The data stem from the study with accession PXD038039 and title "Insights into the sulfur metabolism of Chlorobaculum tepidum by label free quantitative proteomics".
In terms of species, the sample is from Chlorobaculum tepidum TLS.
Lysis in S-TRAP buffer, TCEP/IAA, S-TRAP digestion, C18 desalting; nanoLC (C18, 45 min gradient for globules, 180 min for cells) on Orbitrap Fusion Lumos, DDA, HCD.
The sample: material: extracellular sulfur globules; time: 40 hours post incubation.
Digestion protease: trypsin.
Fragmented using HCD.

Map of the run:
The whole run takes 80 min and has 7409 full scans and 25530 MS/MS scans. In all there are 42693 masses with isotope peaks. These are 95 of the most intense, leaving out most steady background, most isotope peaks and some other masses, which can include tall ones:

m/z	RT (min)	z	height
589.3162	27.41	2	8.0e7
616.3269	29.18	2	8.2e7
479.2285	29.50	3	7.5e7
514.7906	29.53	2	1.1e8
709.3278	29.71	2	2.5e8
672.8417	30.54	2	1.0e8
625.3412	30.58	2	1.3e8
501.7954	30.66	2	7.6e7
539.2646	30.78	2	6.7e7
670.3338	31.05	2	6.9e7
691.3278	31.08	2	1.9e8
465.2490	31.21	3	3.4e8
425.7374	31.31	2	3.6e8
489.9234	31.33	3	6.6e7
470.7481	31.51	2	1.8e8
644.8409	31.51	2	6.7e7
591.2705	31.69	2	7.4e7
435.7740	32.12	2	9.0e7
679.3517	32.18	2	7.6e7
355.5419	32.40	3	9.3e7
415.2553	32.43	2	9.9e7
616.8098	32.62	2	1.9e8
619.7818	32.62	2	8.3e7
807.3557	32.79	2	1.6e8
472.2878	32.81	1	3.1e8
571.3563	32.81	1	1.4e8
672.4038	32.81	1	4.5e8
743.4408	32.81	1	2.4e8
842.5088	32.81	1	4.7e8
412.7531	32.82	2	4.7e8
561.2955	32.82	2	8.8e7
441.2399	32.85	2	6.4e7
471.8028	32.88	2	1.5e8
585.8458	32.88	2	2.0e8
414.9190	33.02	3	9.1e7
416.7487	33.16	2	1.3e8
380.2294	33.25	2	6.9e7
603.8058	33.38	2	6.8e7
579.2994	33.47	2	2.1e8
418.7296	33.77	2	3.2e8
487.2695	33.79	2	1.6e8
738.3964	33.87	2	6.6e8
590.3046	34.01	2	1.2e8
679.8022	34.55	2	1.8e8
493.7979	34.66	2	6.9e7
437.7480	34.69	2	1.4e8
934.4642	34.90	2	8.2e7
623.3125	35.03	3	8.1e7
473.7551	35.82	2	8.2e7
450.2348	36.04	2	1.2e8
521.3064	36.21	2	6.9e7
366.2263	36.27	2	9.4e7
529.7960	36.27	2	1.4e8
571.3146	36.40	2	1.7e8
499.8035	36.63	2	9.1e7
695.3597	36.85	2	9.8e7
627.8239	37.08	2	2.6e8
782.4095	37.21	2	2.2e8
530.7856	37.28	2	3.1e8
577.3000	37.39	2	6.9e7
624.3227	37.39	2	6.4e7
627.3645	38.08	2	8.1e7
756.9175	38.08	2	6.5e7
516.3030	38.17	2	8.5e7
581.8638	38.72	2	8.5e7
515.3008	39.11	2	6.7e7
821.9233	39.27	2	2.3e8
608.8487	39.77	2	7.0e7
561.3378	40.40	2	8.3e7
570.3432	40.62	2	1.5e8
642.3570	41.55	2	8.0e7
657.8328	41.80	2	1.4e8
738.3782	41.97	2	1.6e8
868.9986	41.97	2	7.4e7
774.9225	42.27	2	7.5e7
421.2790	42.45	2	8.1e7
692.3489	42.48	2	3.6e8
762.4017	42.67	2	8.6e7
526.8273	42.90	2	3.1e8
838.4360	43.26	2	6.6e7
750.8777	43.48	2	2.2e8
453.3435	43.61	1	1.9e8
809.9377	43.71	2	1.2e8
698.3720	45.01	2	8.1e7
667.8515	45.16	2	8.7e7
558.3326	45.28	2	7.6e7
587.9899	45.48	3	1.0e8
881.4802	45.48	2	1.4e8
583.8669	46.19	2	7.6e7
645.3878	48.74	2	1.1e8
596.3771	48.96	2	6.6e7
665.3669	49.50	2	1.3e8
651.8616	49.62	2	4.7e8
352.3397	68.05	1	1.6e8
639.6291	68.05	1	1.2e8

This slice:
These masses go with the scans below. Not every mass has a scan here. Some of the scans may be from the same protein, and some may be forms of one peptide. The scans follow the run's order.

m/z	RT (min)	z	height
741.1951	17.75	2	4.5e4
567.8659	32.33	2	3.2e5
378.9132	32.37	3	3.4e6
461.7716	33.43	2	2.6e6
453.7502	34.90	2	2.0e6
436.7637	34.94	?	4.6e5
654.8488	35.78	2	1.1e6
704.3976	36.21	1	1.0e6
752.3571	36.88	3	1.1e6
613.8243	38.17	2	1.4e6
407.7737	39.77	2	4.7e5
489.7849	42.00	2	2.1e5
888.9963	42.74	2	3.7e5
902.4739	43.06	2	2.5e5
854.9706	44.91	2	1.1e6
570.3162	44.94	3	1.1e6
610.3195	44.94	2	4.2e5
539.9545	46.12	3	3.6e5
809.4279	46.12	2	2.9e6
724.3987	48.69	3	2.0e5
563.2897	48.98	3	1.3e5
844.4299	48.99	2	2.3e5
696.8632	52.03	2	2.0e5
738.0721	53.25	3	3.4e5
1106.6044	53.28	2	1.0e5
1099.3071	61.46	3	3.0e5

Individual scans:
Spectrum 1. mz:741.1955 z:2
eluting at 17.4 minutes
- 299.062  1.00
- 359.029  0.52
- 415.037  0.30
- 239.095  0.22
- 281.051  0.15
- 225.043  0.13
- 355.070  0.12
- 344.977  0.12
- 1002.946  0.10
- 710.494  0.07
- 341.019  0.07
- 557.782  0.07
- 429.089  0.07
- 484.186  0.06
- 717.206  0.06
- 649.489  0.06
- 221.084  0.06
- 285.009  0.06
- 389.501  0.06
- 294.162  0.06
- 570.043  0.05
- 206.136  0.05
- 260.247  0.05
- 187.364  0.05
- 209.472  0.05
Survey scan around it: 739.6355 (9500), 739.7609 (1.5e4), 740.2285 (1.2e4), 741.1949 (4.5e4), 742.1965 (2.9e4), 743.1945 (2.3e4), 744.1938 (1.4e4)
Likeliest peptide: unknown

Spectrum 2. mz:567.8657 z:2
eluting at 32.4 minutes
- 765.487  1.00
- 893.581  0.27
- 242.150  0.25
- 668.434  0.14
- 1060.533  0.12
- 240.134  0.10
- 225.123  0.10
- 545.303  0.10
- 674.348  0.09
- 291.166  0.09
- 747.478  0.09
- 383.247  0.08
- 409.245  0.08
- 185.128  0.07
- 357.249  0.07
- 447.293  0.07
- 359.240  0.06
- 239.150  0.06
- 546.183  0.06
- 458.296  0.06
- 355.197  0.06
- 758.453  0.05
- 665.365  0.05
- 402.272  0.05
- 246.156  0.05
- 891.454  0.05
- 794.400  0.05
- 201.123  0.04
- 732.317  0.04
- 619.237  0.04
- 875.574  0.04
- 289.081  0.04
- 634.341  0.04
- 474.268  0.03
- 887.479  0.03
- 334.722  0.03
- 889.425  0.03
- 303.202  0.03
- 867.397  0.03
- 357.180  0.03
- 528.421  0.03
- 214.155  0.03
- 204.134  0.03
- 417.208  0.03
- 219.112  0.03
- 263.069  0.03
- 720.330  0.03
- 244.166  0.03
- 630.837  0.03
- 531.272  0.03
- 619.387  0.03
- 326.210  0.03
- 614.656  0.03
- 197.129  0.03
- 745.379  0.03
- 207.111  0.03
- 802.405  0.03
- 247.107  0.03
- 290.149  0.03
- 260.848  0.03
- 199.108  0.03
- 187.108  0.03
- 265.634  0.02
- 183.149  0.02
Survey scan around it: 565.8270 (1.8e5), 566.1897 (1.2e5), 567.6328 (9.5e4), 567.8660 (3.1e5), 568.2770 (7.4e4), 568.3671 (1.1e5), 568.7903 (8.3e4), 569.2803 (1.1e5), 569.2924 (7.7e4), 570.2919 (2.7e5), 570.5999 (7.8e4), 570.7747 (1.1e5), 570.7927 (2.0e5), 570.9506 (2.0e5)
Likeliest peptide: IQKPPITPIK (very high)
Assigned peaks: 199.108 = internal TP; 214.155 = a2; 225.123 = b2-NH3; 242.150 = b2; 326.210 = y6-NH3++; 334.722 = y6++; 357.249 = y3; 383.247 = y7++; 409.245 = internal PPIT; 447.293 = y8++; 458.296 = y4; 668.434 = y6; 747.478 = y7-H2O; 765.487 = y7; 875.574 = y8-H2O; 893.581 = y8

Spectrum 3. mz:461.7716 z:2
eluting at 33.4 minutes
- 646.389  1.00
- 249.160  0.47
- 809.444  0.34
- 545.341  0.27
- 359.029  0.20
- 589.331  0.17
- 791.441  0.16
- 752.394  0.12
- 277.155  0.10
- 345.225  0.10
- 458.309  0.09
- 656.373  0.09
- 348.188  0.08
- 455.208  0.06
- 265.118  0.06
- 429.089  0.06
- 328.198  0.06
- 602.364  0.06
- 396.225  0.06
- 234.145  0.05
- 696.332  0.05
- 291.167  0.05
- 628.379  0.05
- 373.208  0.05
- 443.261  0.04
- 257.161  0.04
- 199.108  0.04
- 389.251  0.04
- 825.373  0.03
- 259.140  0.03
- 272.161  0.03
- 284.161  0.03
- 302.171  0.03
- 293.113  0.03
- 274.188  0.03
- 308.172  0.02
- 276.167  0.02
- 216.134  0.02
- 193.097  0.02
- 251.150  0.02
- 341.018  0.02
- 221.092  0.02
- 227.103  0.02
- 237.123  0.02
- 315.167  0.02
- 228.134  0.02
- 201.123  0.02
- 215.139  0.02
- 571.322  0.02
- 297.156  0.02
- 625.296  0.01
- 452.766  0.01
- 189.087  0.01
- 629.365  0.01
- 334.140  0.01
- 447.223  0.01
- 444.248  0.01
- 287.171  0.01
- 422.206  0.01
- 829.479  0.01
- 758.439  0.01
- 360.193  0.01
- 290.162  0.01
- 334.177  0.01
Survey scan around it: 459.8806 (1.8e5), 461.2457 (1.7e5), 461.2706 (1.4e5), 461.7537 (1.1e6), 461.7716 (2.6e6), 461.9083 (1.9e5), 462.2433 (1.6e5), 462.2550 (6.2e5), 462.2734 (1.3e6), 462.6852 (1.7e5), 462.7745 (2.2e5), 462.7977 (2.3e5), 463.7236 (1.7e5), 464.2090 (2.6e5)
Likeliest peptide: IYTSIAVR (very high)
Assigned peaks: 189.087 = internal TS; 201.123 = internal SI; 237.123 = internal YT-CO; 249.160 = a2; 257.161 = y2-NH3; 265.118 = internal YT; 272.161 = internal SIA; 274.188 = y2; 277.155 = b2; 284.161 = internal TSI-H2O; 302.171 = internal TSI; 328.198 = y3-NH3; 345.225 = y3; 360.193 = b3-H2O; 373.208 = internal TSIA; 396.225 = y7-H2O++; 447.223 = b4-H2O; 452.766 = precursor-H2O++; 458.309 = y4; 545.341 = y5; 628.379 = y6-H2O; 629.365 = y6-NH3; 646.389 = y6; 791.441 = y7-H2O
Further peaks fit a co-eluting peptide: LGYEALTR, charge 2, m/z 461.75; its peaks: 276.167 = y2; 334.177 = b3; 389.251 = y3; 589.331 = y5; 752.394 = y6

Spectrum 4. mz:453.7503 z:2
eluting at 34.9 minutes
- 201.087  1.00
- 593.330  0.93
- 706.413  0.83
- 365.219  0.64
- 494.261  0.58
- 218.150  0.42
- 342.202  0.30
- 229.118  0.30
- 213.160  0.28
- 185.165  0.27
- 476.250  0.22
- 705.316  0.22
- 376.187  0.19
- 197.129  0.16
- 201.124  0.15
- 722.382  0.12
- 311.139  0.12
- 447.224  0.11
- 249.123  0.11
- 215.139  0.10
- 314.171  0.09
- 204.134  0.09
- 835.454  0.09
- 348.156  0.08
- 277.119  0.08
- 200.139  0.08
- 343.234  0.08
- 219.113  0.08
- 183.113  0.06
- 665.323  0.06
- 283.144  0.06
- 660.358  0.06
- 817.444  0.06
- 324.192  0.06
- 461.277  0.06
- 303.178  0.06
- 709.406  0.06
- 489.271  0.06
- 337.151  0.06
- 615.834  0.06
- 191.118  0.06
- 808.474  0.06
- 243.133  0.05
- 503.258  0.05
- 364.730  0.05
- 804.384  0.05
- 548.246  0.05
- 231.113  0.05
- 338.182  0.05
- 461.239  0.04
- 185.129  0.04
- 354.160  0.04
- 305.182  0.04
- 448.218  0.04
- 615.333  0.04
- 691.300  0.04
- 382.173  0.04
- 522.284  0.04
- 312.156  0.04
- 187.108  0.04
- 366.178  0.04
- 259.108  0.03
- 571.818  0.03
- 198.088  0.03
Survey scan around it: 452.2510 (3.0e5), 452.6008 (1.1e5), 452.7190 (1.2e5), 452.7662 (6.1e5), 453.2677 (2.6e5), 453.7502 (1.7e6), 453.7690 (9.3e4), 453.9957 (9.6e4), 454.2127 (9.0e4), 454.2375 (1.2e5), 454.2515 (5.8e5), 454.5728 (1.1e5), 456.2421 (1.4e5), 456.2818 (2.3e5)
Likeliest peptide: AEIVEFAK (very high)
Assigned peaks: 185.165 = internal IV-CO; 191.118 = internal FA-CO; 200.139 = y2-H2O; 201.087 = b2; 201.124 = y2-NH3; 213.160 = internal IV; 215.139 = internal EI-CO; 218.150 = y2; 219.113 = internal FA; 229.118 = internal VE; 243.133 = internal EI; 249.123 = internal EF-CO; 259.108 = internal EF-H2O; 277.119 = internal EF; 314.171 = b3; 324.192 = internal EIV-H2O; 342.202 = internal EIV; 348.156 = internal EFA; 365.219 = y3; 376.187 = internal VEF; 447.224 = internal VEFA; 476.250 = y4-H2O; 489.271 = internal IVEF; 494.261 = y4; 593.330 = y5; 706.413 = y6; 817.444 = y7-H2O; 835.454 = y7

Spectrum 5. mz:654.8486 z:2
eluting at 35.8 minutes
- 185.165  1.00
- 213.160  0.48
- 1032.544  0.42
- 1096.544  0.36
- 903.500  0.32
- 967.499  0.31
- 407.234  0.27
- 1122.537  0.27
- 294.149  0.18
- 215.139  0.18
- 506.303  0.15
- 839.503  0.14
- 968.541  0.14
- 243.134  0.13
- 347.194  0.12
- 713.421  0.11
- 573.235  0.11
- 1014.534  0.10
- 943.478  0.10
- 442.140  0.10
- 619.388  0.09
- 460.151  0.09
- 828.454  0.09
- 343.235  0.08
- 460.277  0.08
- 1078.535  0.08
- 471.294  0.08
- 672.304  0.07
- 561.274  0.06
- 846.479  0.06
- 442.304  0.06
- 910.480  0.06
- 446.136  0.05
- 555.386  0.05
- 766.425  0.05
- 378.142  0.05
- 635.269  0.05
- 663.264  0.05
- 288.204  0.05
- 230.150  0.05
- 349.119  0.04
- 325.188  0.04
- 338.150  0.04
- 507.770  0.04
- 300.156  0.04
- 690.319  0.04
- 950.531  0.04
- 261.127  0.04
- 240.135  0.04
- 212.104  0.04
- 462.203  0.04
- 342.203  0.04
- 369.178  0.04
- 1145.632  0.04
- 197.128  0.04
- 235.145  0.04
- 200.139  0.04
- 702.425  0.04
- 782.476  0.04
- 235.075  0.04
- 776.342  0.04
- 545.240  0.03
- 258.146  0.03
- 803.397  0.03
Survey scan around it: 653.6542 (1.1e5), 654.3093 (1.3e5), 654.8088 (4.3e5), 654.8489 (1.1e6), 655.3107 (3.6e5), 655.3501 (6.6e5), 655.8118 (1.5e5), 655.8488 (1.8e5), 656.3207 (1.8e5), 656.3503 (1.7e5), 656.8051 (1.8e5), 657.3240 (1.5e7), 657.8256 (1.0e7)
Likeliest peptide: VLEGGSM[+15.9949]LVLM[+15.9949]K (very high)
Assigned peaks: 185.165 = a2; 213.160 = b2; 215.139 = internal LE-CO; 230.150 = y2-CH4SO; 235.075 = internal SM[+15.9949]; 243.134 = internal LE; 261.127 = internal M[+15.9949]L; 294.149 = y2; 300.156 = internal LEG; 342.203 = b3; 343.235 = y3-CH4SO; 349.119 = internal GGSM[+15.9949]; 407.234 = y3; 442.304 = y4-CH4SO; 506.303 = y4; 555.386 = y5-CH4SO; 619.388 = y5; 672.304 = b7-H2O; 690.319 = b7; 702.425 = y6-CH4SO; 766.425 = y6; 803.397 = b8; 846.479 = y8-CH4SO; 903.500 = y9-CH4SO; 910.480 = y8; 967.499 = y9; 1032.544 = y10-CH4SO; 1078.535 = y10-H2O; 1096.544 = y10; 1145.632 = y11-CH4SO

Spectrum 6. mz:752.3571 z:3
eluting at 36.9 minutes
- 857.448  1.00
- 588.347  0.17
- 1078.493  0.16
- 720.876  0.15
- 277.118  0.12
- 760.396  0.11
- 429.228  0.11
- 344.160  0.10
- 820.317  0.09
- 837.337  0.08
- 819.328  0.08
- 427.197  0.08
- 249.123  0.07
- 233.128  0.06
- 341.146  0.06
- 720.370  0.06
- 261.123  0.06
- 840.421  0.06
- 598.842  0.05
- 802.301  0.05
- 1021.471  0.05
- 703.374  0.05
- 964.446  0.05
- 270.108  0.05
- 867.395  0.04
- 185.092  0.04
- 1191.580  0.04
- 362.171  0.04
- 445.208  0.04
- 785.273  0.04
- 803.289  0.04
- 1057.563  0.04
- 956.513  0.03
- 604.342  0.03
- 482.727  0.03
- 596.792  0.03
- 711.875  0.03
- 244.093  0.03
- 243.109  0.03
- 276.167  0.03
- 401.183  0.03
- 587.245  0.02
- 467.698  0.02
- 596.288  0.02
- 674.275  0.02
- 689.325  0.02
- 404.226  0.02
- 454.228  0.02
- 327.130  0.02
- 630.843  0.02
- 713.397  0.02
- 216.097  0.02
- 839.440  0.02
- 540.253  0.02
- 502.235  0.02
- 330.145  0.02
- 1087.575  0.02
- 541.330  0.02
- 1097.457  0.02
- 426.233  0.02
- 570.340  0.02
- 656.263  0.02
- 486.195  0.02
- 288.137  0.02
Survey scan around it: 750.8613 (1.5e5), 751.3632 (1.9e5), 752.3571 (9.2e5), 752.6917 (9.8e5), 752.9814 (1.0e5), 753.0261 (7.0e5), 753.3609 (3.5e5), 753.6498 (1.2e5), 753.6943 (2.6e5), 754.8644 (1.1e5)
Likeliest peptide: TNQNESYPYTTVPGDALQTR (very high)
Assigned peaks: 216.097 = b2; 233.128 = internal YP-CO; 243.109 = internal NQ; 244.093 = internal NE; 261.123 = internal YP; 270.108 = internal PGD; 276.167 = y2; 327.130 = b3-NH3; 341.146 = internal PGDA; 344.160 = b3; 362.171 = internal PYT; 404.226 = y3; 429.228 = y8++; 454.228 = internal PGDAL; 486.195 = internal NQNE; 570.340 = y5-H2O; 587.245 = b5; 588.347 = y5; 656.263 = b6-H2O; 674.275 = b6; 703.374 = y6; 760.396 = y7; 819.328 = b7-H2O; 820.317 = b7-NH3; 837.337 = b7; 839.440 = y8-H2O; 840.421 = y8-NH3; 857.448 = y8; 956.513 = y9; 1057.563 = y10; 1097.457 = b9

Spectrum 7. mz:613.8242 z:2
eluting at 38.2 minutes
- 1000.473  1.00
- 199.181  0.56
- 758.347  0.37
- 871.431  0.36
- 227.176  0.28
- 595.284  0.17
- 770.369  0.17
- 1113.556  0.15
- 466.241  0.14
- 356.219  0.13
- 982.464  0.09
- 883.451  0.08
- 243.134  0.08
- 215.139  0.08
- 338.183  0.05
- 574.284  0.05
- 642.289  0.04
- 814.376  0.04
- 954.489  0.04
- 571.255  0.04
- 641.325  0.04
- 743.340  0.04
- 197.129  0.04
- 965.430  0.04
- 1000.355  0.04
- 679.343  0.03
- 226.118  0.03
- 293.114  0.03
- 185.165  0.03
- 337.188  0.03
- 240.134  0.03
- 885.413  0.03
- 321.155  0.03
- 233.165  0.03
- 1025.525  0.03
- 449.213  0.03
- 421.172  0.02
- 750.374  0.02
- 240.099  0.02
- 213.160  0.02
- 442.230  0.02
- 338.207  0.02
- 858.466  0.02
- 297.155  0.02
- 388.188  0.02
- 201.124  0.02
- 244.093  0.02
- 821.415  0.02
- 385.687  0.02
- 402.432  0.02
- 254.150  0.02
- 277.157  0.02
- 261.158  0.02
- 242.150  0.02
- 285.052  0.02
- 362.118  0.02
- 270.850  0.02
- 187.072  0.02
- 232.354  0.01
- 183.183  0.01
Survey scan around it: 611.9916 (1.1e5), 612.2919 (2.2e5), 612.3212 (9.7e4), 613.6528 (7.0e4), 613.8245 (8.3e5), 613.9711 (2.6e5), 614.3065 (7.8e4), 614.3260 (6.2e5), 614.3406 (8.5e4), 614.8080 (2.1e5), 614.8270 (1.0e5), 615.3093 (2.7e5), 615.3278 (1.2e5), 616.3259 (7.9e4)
Likeliest peptide: IIELYEQYR (very high)
Assigned peaks: 199.181 = a2; 215.139 = internal IE-CO; 227.176 = b2; 243.134 = internal IE; 277.157 = internal LY; 293.114 = internal YE; 321.155 = y2-NH3; 338.183 = y2; 338.207 = b3-H2O; 356.219 = b3; 421.172 = internal YEQ; 449.213 = y3-NH3; 466.241 = y3; 595.284 = y4; 758.347 = y5; 871.431 = y6; 982.464 = y7-H2O; 1000.473 = y7; 1113.556 = y8
Further peaks fit a co-eluting peptide: KGQTPEELAAATASM[+15.9949]WK, charge 3, m/z 612.31; its peaks: 641.325 = b6; 770.369 = b7; 883.451 = b8; 954.489 = b9; 1025.525 = b10

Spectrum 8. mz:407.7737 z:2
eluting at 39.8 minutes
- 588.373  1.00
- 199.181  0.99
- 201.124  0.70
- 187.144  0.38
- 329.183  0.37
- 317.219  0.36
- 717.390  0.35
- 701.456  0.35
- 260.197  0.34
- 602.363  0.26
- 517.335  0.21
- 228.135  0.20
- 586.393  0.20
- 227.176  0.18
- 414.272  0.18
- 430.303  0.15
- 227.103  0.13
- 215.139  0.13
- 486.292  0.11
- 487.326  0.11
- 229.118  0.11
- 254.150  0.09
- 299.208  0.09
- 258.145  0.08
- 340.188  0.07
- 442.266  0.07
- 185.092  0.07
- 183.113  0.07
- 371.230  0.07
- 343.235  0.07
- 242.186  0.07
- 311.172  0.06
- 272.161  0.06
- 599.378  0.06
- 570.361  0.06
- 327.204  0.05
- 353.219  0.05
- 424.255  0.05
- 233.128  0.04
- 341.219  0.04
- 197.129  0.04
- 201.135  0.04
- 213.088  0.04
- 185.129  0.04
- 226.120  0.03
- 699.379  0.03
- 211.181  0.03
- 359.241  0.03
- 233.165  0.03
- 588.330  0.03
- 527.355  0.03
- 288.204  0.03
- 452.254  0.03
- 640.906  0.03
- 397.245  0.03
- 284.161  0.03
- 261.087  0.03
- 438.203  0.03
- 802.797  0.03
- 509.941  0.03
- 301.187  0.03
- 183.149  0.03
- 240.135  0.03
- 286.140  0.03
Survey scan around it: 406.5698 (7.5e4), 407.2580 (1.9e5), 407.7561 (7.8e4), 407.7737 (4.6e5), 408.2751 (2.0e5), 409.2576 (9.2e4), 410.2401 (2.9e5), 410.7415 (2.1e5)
Likeliest peptide: LLASLGIK (very high)
Assigned peaks: 183.113 = internal SL-H2O; 185.129 = internal LA; 199.181 = a2; 201.124 = internal SL; 227.176 = b2; 240.135 = internal SLG-H2O; 242.186 = y2-H2O; 254.150 = internal LAS-H2O; 258.145 = internal SLG; 260.197 = y2; 272.161 = internal LAS; 299.208 = y3-H2O; 317.219 = y3; 329.183 = internal ASLG; 371.230 = internal SLGI; 430.303 = y4; 517.335 = y5; 570.361 = y6-H2O; 588.373 = y6; 701.456 = y7

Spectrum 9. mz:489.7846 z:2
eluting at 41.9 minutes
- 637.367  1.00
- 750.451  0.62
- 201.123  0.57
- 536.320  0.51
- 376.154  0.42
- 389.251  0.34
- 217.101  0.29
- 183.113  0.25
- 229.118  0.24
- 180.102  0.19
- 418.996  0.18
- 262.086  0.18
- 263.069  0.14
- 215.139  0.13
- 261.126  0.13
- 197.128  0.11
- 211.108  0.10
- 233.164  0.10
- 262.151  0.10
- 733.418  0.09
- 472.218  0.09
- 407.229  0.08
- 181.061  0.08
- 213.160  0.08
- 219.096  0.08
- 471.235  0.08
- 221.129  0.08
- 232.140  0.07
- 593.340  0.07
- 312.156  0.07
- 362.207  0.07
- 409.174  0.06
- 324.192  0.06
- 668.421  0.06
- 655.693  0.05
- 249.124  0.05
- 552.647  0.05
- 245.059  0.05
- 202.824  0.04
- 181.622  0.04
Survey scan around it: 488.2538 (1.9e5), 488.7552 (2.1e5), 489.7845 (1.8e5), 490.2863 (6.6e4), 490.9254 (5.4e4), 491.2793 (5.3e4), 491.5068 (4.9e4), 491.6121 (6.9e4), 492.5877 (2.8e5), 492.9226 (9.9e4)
Likeliest peptide: EVITFLTR (very high)
Assigned peaks: 197.128 = internal IT-H2O; 201.123 = a2; 211.108 = b2-H2O; 213.160 = internal VI; 215.139 = internal IT; 221.129 = internal TF-CO; 229.118 = b2; 249.124 = internal TF; 324.192 = b3-H2O; 362.207 = internal ITF; 389.251 = y3; 536.320 = y4; 637.367 = y5; 733.418 = y6-NH3; 750.451 = y6

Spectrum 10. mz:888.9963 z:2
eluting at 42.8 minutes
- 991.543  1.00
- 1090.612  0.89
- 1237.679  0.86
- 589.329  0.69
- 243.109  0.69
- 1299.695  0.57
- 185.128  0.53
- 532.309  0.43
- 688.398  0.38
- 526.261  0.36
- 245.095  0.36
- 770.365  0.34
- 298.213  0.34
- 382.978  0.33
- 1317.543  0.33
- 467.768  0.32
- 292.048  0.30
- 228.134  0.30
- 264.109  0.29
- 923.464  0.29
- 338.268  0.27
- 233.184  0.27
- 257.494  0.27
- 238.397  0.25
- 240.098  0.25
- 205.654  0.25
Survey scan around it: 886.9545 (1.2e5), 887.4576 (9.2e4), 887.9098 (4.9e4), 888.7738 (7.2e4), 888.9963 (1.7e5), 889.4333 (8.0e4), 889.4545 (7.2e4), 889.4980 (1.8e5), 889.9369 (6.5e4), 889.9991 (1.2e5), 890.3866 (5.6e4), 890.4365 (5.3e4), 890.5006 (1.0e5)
Likeliest peptide: IAINQFVTTTVGGQTVK (very high)
Assigned peaks: 185.128 = b2; 228.134 = internal IN; 243.109 = internal NQ; 298.213 = b3; 532.309 = y5; 589.329 = y6; 688.398 = y7; 991.543 = y10; 1090.612 = y11; 1237.679 = y12

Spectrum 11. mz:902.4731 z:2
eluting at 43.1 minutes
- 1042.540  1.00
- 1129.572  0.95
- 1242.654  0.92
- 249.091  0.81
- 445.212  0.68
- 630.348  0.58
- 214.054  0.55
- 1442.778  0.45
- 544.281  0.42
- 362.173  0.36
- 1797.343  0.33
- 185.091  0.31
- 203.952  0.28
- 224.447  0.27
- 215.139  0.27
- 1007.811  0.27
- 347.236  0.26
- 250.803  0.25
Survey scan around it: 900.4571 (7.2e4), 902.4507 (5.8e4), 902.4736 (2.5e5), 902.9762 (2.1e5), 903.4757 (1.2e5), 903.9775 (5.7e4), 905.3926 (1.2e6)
Likeliest peptide: TM[+15.9949]LTVLSPESVGLESPK (high)
Assigned peaks: 185.091 = b2-CH4SO; 215.139 = internal LT; 249.091 = b2; 362.173 = b3; 445.212 = b4-H2O; 544.281 = b5-H2O; 630.348 = y6; 1042.540 = y10; 1129.572 = y11; 1242.654 = y12; 1442.778 = y14

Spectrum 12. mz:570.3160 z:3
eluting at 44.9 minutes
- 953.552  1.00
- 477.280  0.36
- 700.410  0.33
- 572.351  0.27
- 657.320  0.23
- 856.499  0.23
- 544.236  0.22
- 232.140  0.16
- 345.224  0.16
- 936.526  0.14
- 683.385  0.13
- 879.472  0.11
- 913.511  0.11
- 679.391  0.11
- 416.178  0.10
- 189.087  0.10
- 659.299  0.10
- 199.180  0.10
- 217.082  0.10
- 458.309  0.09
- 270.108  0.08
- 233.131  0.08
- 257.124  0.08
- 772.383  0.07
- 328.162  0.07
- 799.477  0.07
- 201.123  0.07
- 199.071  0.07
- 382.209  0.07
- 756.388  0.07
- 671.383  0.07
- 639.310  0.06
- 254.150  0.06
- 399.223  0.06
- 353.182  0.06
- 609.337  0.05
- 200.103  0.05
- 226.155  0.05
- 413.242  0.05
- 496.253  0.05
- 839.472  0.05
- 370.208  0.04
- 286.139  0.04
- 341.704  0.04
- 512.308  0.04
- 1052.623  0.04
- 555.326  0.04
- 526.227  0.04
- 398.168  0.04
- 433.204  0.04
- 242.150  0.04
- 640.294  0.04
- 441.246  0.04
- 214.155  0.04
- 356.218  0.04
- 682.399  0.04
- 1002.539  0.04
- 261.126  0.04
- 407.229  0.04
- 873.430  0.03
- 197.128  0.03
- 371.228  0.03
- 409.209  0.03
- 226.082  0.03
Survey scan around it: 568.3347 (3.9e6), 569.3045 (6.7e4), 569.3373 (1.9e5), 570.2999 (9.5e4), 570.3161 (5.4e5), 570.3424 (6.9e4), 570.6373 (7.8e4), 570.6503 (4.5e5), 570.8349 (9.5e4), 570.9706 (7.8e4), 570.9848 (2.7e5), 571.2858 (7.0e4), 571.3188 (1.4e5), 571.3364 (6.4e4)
Likeliest peptide: DTAQQIVPGVQNLIGR (very high)
Assigned peaks: 189.087 = a2; 197.128 = internal VP; 199.071 = b2-H2O; 200.103 = internal AQ; 214.155 = internal QI-CO; 217.082 = b2; 232.140 = y2; 242.150 = internal QI; 254.150 = internal VPG; 257.124 = internal QQ; 270.108 = b3-H2O; 328.162 = internal AQQ; 345.224 = y3; 370.208 = internal QQI; 382.209 = internal PGVQ; 398.168 = b4-H2O; 416.178 = b4; 441.246 = internal AQQI; 458.309 = y4; 477.280 = y9++; 496.253 = internal PGVQN; 526.227 = b5-H2O; 544.236 = b5; 555.326 = y5-NH3; 572.351 = y5; 609.337 = internal PGVQNL; 639.310 = b6-H2O; 640.294 = b6-NH3; 657.320 = b6; 683.385 = y6-NH3; 700.410 = y6; 756.388 = b7; 799.477 = y7; 839.472 = y8-NH3; 856.499 = y8; 936.526 = y9-NH3; 953.552 = y9; 1052.623 = y10

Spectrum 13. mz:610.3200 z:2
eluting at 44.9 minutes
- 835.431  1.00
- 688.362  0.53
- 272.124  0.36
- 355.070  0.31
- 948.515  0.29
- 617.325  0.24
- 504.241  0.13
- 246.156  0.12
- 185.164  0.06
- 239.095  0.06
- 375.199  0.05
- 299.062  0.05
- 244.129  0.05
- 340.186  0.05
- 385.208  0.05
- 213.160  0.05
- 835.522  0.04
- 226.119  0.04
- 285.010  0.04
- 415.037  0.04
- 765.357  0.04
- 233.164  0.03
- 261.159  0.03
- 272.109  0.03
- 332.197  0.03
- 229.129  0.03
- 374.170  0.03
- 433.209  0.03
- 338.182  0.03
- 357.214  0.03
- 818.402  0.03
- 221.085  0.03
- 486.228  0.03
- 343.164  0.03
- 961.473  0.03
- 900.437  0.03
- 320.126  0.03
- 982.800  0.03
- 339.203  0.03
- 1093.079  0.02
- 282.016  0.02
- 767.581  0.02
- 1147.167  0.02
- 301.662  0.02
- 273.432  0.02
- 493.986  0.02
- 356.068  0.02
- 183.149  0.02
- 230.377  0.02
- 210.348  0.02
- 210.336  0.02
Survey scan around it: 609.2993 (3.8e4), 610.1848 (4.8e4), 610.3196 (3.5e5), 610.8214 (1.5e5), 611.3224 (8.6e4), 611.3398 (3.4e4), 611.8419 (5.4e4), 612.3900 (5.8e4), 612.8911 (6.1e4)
Likeliest peptide: GDVLFALEEAR (very high)
Assigned peaks: 185.164 = internal VL-CO; 213.160 = internal VL; 229.129 = y2-NH3; 233.164 = internal LF-CO; 244.129 = a3; 246.156 = y2; 261.159 = internal LF; 272.124 = b3; 332.197 = internal LFA; 357.214 = a4; 375.199 = y3; 385.208 = b4; 486.228 = y4-H2O; 504.241 = y4; 617.325 = y5; 688.362 = y6; 818.402 = y7-NH3; 835.431 = y7; 948.515 = y8

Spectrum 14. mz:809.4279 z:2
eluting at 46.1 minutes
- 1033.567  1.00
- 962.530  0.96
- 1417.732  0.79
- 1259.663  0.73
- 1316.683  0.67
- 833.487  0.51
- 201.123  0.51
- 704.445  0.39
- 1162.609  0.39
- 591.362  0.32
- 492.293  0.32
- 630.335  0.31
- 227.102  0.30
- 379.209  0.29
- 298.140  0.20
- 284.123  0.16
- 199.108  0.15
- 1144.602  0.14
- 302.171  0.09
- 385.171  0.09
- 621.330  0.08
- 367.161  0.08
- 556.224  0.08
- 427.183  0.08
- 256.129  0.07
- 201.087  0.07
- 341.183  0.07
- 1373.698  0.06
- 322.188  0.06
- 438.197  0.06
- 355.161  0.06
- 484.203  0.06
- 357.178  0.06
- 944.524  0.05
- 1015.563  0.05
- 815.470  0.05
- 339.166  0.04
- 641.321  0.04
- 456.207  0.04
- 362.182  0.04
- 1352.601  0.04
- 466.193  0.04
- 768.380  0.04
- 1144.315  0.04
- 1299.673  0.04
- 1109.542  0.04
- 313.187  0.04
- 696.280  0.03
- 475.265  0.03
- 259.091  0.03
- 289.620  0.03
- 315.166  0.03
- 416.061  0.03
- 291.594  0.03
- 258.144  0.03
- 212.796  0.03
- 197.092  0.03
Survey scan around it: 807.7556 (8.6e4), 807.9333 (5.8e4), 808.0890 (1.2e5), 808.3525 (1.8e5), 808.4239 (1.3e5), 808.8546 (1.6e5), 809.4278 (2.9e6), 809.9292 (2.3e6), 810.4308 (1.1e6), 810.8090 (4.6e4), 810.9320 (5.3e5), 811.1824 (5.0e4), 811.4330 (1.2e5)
Likeliest peptide: TVTGPEAEELVLGFR (very high)
Assigned peaks: 199.108 = internal PE-CO; 201.087 = internal EA; 201.123 = b2; 227.102 = internal PE; 256.129 = internal TGP; 258.144 = internal VTG; 259.091 = internal EE; 284.123 = internal GPE; 298.140 = internal PEA; 302.171 = b3; 322.188 = y2; 341.183 = b4-H2O; 355.161 = internal GPEA; 362.182 = y3-NH3; 379.209 = y3; 385.171 = internal TGPE; 427.183 = internal PEAE; 475.265 = y4-NH3; 492.293 = y4; 556.224 = internal PEAEE; 591.362 = y5; 621.330 = y11-H2O++; 630.335 = y11++; 704.445 = y6; 815.470 = y7-H2O; 833.487 = y7; 944.524 = y8-H2O; 962.530 = y8; 1015.563 = y9-H2O; 1033.567 = y9; 1144.602 = y10-H2O; 1162.609 = y10; 1259.663 = y11; 1316.683 = y12; 1417.732 = y13

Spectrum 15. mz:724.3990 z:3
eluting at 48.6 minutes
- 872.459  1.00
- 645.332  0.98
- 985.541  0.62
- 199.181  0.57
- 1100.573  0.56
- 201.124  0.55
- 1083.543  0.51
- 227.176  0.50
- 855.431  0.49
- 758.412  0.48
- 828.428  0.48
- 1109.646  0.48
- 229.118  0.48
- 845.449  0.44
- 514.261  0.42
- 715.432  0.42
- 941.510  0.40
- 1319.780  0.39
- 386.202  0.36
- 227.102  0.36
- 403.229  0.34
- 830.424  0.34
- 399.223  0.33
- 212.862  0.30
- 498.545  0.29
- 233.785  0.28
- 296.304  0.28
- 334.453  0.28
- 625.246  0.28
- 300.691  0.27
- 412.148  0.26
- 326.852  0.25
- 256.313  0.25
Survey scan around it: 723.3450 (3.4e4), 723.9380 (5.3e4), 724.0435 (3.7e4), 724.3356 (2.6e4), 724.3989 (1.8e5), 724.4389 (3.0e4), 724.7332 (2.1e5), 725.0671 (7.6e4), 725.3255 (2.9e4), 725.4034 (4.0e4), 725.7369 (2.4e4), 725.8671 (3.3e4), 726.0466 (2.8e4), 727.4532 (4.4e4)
Likeliest peptide: ILFNQTAGLIDLNLNQQQK (high)
Assigned peaks: 199.181 = a2; 201.124 = internal ID-CO; 227.176 = b2; 229.118 = internal ID; 386.202 = y3-NH3; 399.223 = internal GLID; 403.229 = y3; 514.261 = y4-NH3; 645.332 = y5; 758.412 = y6; 828.428 = b8-NH3; 845.449 = b8; 855.431 = y7-NH3; 872.459 = y7; 941.510 = b9-NH3; 985.541 = y8; 1083.543 = y9-NH3; 1100.573 = y9

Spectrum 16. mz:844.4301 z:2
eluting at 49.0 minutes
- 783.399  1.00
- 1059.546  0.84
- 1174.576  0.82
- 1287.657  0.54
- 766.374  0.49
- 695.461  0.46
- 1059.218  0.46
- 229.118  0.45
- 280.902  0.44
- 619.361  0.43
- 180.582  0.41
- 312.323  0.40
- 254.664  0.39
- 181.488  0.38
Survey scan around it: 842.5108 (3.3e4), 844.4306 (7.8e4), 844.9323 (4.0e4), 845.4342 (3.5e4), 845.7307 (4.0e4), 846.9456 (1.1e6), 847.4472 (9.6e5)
Likeliest peptide: IDTALDYLSYLGTSR (high)
Assigned peaks: 229.118 = b2; 766.374 = y7-NH3; 783.399 = y7; 1059.546 = y9; 1174.576 = y10; 1287.657 = y11

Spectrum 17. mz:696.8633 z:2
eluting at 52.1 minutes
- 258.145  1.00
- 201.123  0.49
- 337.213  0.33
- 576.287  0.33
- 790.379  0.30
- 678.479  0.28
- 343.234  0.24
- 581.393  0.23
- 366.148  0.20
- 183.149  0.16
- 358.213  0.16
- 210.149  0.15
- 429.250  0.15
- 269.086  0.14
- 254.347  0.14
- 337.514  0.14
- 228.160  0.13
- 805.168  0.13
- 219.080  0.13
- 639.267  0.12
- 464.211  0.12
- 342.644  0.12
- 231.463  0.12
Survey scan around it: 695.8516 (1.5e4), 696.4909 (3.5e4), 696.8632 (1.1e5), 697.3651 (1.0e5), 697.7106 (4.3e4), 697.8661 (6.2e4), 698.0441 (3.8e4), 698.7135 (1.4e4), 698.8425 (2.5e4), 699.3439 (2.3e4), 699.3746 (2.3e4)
Likeliest peptide: unassigned

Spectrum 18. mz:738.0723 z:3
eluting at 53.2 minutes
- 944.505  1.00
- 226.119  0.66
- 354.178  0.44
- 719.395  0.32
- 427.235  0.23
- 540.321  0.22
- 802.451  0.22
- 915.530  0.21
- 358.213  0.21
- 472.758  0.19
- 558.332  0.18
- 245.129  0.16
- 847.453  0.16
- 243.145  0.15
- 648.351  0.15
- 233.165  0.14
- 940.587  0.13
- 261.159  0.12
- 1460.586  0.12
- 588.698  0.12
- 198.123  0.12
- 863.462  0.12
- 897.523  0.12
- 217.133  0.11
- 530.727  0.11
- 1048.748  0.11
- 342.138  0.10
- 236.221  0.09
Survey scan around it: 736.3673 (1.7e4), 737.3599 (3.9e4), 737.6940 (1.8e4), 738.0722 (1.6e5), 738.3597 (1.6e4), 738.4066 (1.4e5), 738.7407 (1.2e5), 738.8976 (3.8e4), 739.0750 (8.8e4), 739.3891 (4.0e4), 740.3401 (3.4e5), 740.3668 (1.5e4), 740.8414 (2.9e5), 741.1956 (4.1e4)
Likeliest peptide: LPFSLPFLPQQPQATASLEK (high)
Assigned peaks: 198.123 = internal PQ-CO; 217.133 = internal PF-CO; 226.119 = internal PQ; 233.165 = internal FL-CO; 245.129 = internal PF; 261.159 = internal FL; 354.178 = internal PQQ; 358.213 = b3; 427.235 = b4-H2O; 472.758 = y9++; 540.321 = b5-H2O; 558.332 = b5; 648.351 = y6; 719.395 = y7; 802.451 = b7; 847.453 = y8; 897.523 = b8-H2O; 915.530 = b8; 944.505 = y9

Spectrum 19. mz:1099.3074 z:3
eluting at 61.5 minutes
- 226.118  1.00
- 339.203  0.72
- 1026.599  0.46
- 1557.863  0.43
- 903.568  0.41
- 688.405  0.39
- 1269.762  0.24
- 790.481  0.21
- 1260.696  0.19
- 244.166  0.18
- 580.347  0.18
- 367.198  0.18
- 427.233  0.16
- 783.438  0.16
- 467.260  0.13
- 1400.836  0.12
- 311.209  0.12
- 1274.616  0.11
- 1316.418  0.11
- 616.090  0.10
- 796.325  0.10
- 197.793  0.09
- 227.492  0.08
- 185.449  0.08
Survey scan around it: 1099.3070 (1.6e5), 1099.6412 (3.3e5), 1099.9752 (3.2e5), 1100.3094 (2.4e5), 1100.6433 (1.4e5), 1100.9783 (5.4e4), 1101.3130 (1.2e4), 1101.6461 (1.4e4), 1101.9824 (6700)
Likeliest peptide: LPLPQIQLPSISLPQLPSISFPQLPFSLPK (high)
Assigned peaks: 226.118 = internal PQ; 244.166 = y2; 339.203 = internal LPQ; 467.260 = internal PQIQ; 580.347 = internal PQIQL; 688.405 = y6; 790.481 = b7; 903.568 = b8; 1026.599 = y9; 1260.696 = y11; 1269.762 = b12-H2O; 1400.836 = b13; 1557.863 = y14

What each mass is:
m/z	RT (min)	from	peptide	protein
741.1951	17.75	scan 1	unassigned	-
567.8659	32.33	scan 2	IQKPPITPIK	Peptidase, M16 family (Q8KC77)
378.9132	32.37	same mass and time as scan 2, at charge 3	IQKPPITPIK	Peptidase, M16 family (Q8KC77)
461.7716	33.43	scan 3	IYTSIAVR	Peptidase, M16 family (Q8KC77)
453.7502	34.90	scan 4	AEIVEFAK	Peptidase, M16 family (Q8KC77)
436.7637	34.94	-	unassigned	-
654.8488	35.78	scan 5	VLEGGSM[+15.9949]LVLM[+15.9949]K	Peptidase, M16 family (Q8KC77)
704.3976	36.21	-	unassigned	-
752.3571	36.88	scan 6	TNQNESYPYTTVPGDALQTR	Peptidase, M16 family (Q8KC77)
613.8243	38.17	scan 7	IIELYEQYR	Peptidase, M16 family (Q8KC77)
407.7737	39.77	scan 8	LLASLGIK	mltG
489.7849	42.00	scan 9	EVITFLTR	mltG
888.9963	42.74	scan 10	IAINQFVTTTVGGQTVK	argS
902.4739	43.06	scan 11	TM[+15.9949]LTVLSPESVGLESPK	etfB
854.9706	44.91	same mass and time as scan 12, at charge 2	DTAQQIVPGVQNLIGR	csmI
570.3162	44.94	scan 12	DTAQQIVPGVQNLIGR	csmI
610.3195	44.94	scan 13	GDVLFALEEAR	Peptidase, M16 family (Q8KC77)
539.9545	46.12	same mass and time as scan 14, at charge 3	TVTGPEAEELVLGFR	Peptidase, M16 family (Q8KC77)
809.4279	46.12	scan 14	TVTGPEAEELVLGFR	Peptidase, M16 family (Q8KC77)
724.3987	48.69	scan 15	ILFNQTAGLIDLNLNQQQK	Peptidase, M16 family (Q8KC77)
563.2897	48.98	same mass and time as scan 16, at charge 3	IDTALDYLSYLGTSR	Peptidase, M16 family (Q8KC77)
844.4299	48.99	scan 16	IDTALDYLSYLGTSR	Peptidase, M16 family (Q8KC77)
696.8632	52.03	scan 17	unassigned	-
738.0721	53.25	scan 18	LPFSLPFLPQQPQATASLEK	csmI
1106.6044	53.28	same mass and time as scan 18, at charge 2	LPFSLPFLPQQPQATASLEK	csmI
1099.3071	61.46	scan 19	LPLPQIQLPSISLPQLPSISFPQLPFSLPK	csmI

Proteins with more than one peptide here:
- Scans 2, 3, 4, 5, 6, 7, 13, 14, 15 and 16: 10 peptides of Peptidase, M16 family (CT1548, Q8KC77). These scans cover residues 6-25, 46-53, 96-104, 302-316, 334-364, 456-463, 486-495, 565-579 and 875-885 of its 955 residues.
- Scans 8 and 9: 2 peptides of Endolytic murein transglycosylase (mltG, Q8KAE0). These scans cover residues 150-157 and 180-187 of its 348 residues.
- Scans 12, 18 and 19: 3 peptides of Chlorosome protein I (csmI, O68988). These scans cover residues 117-132 and 184-233 of its 244 residues.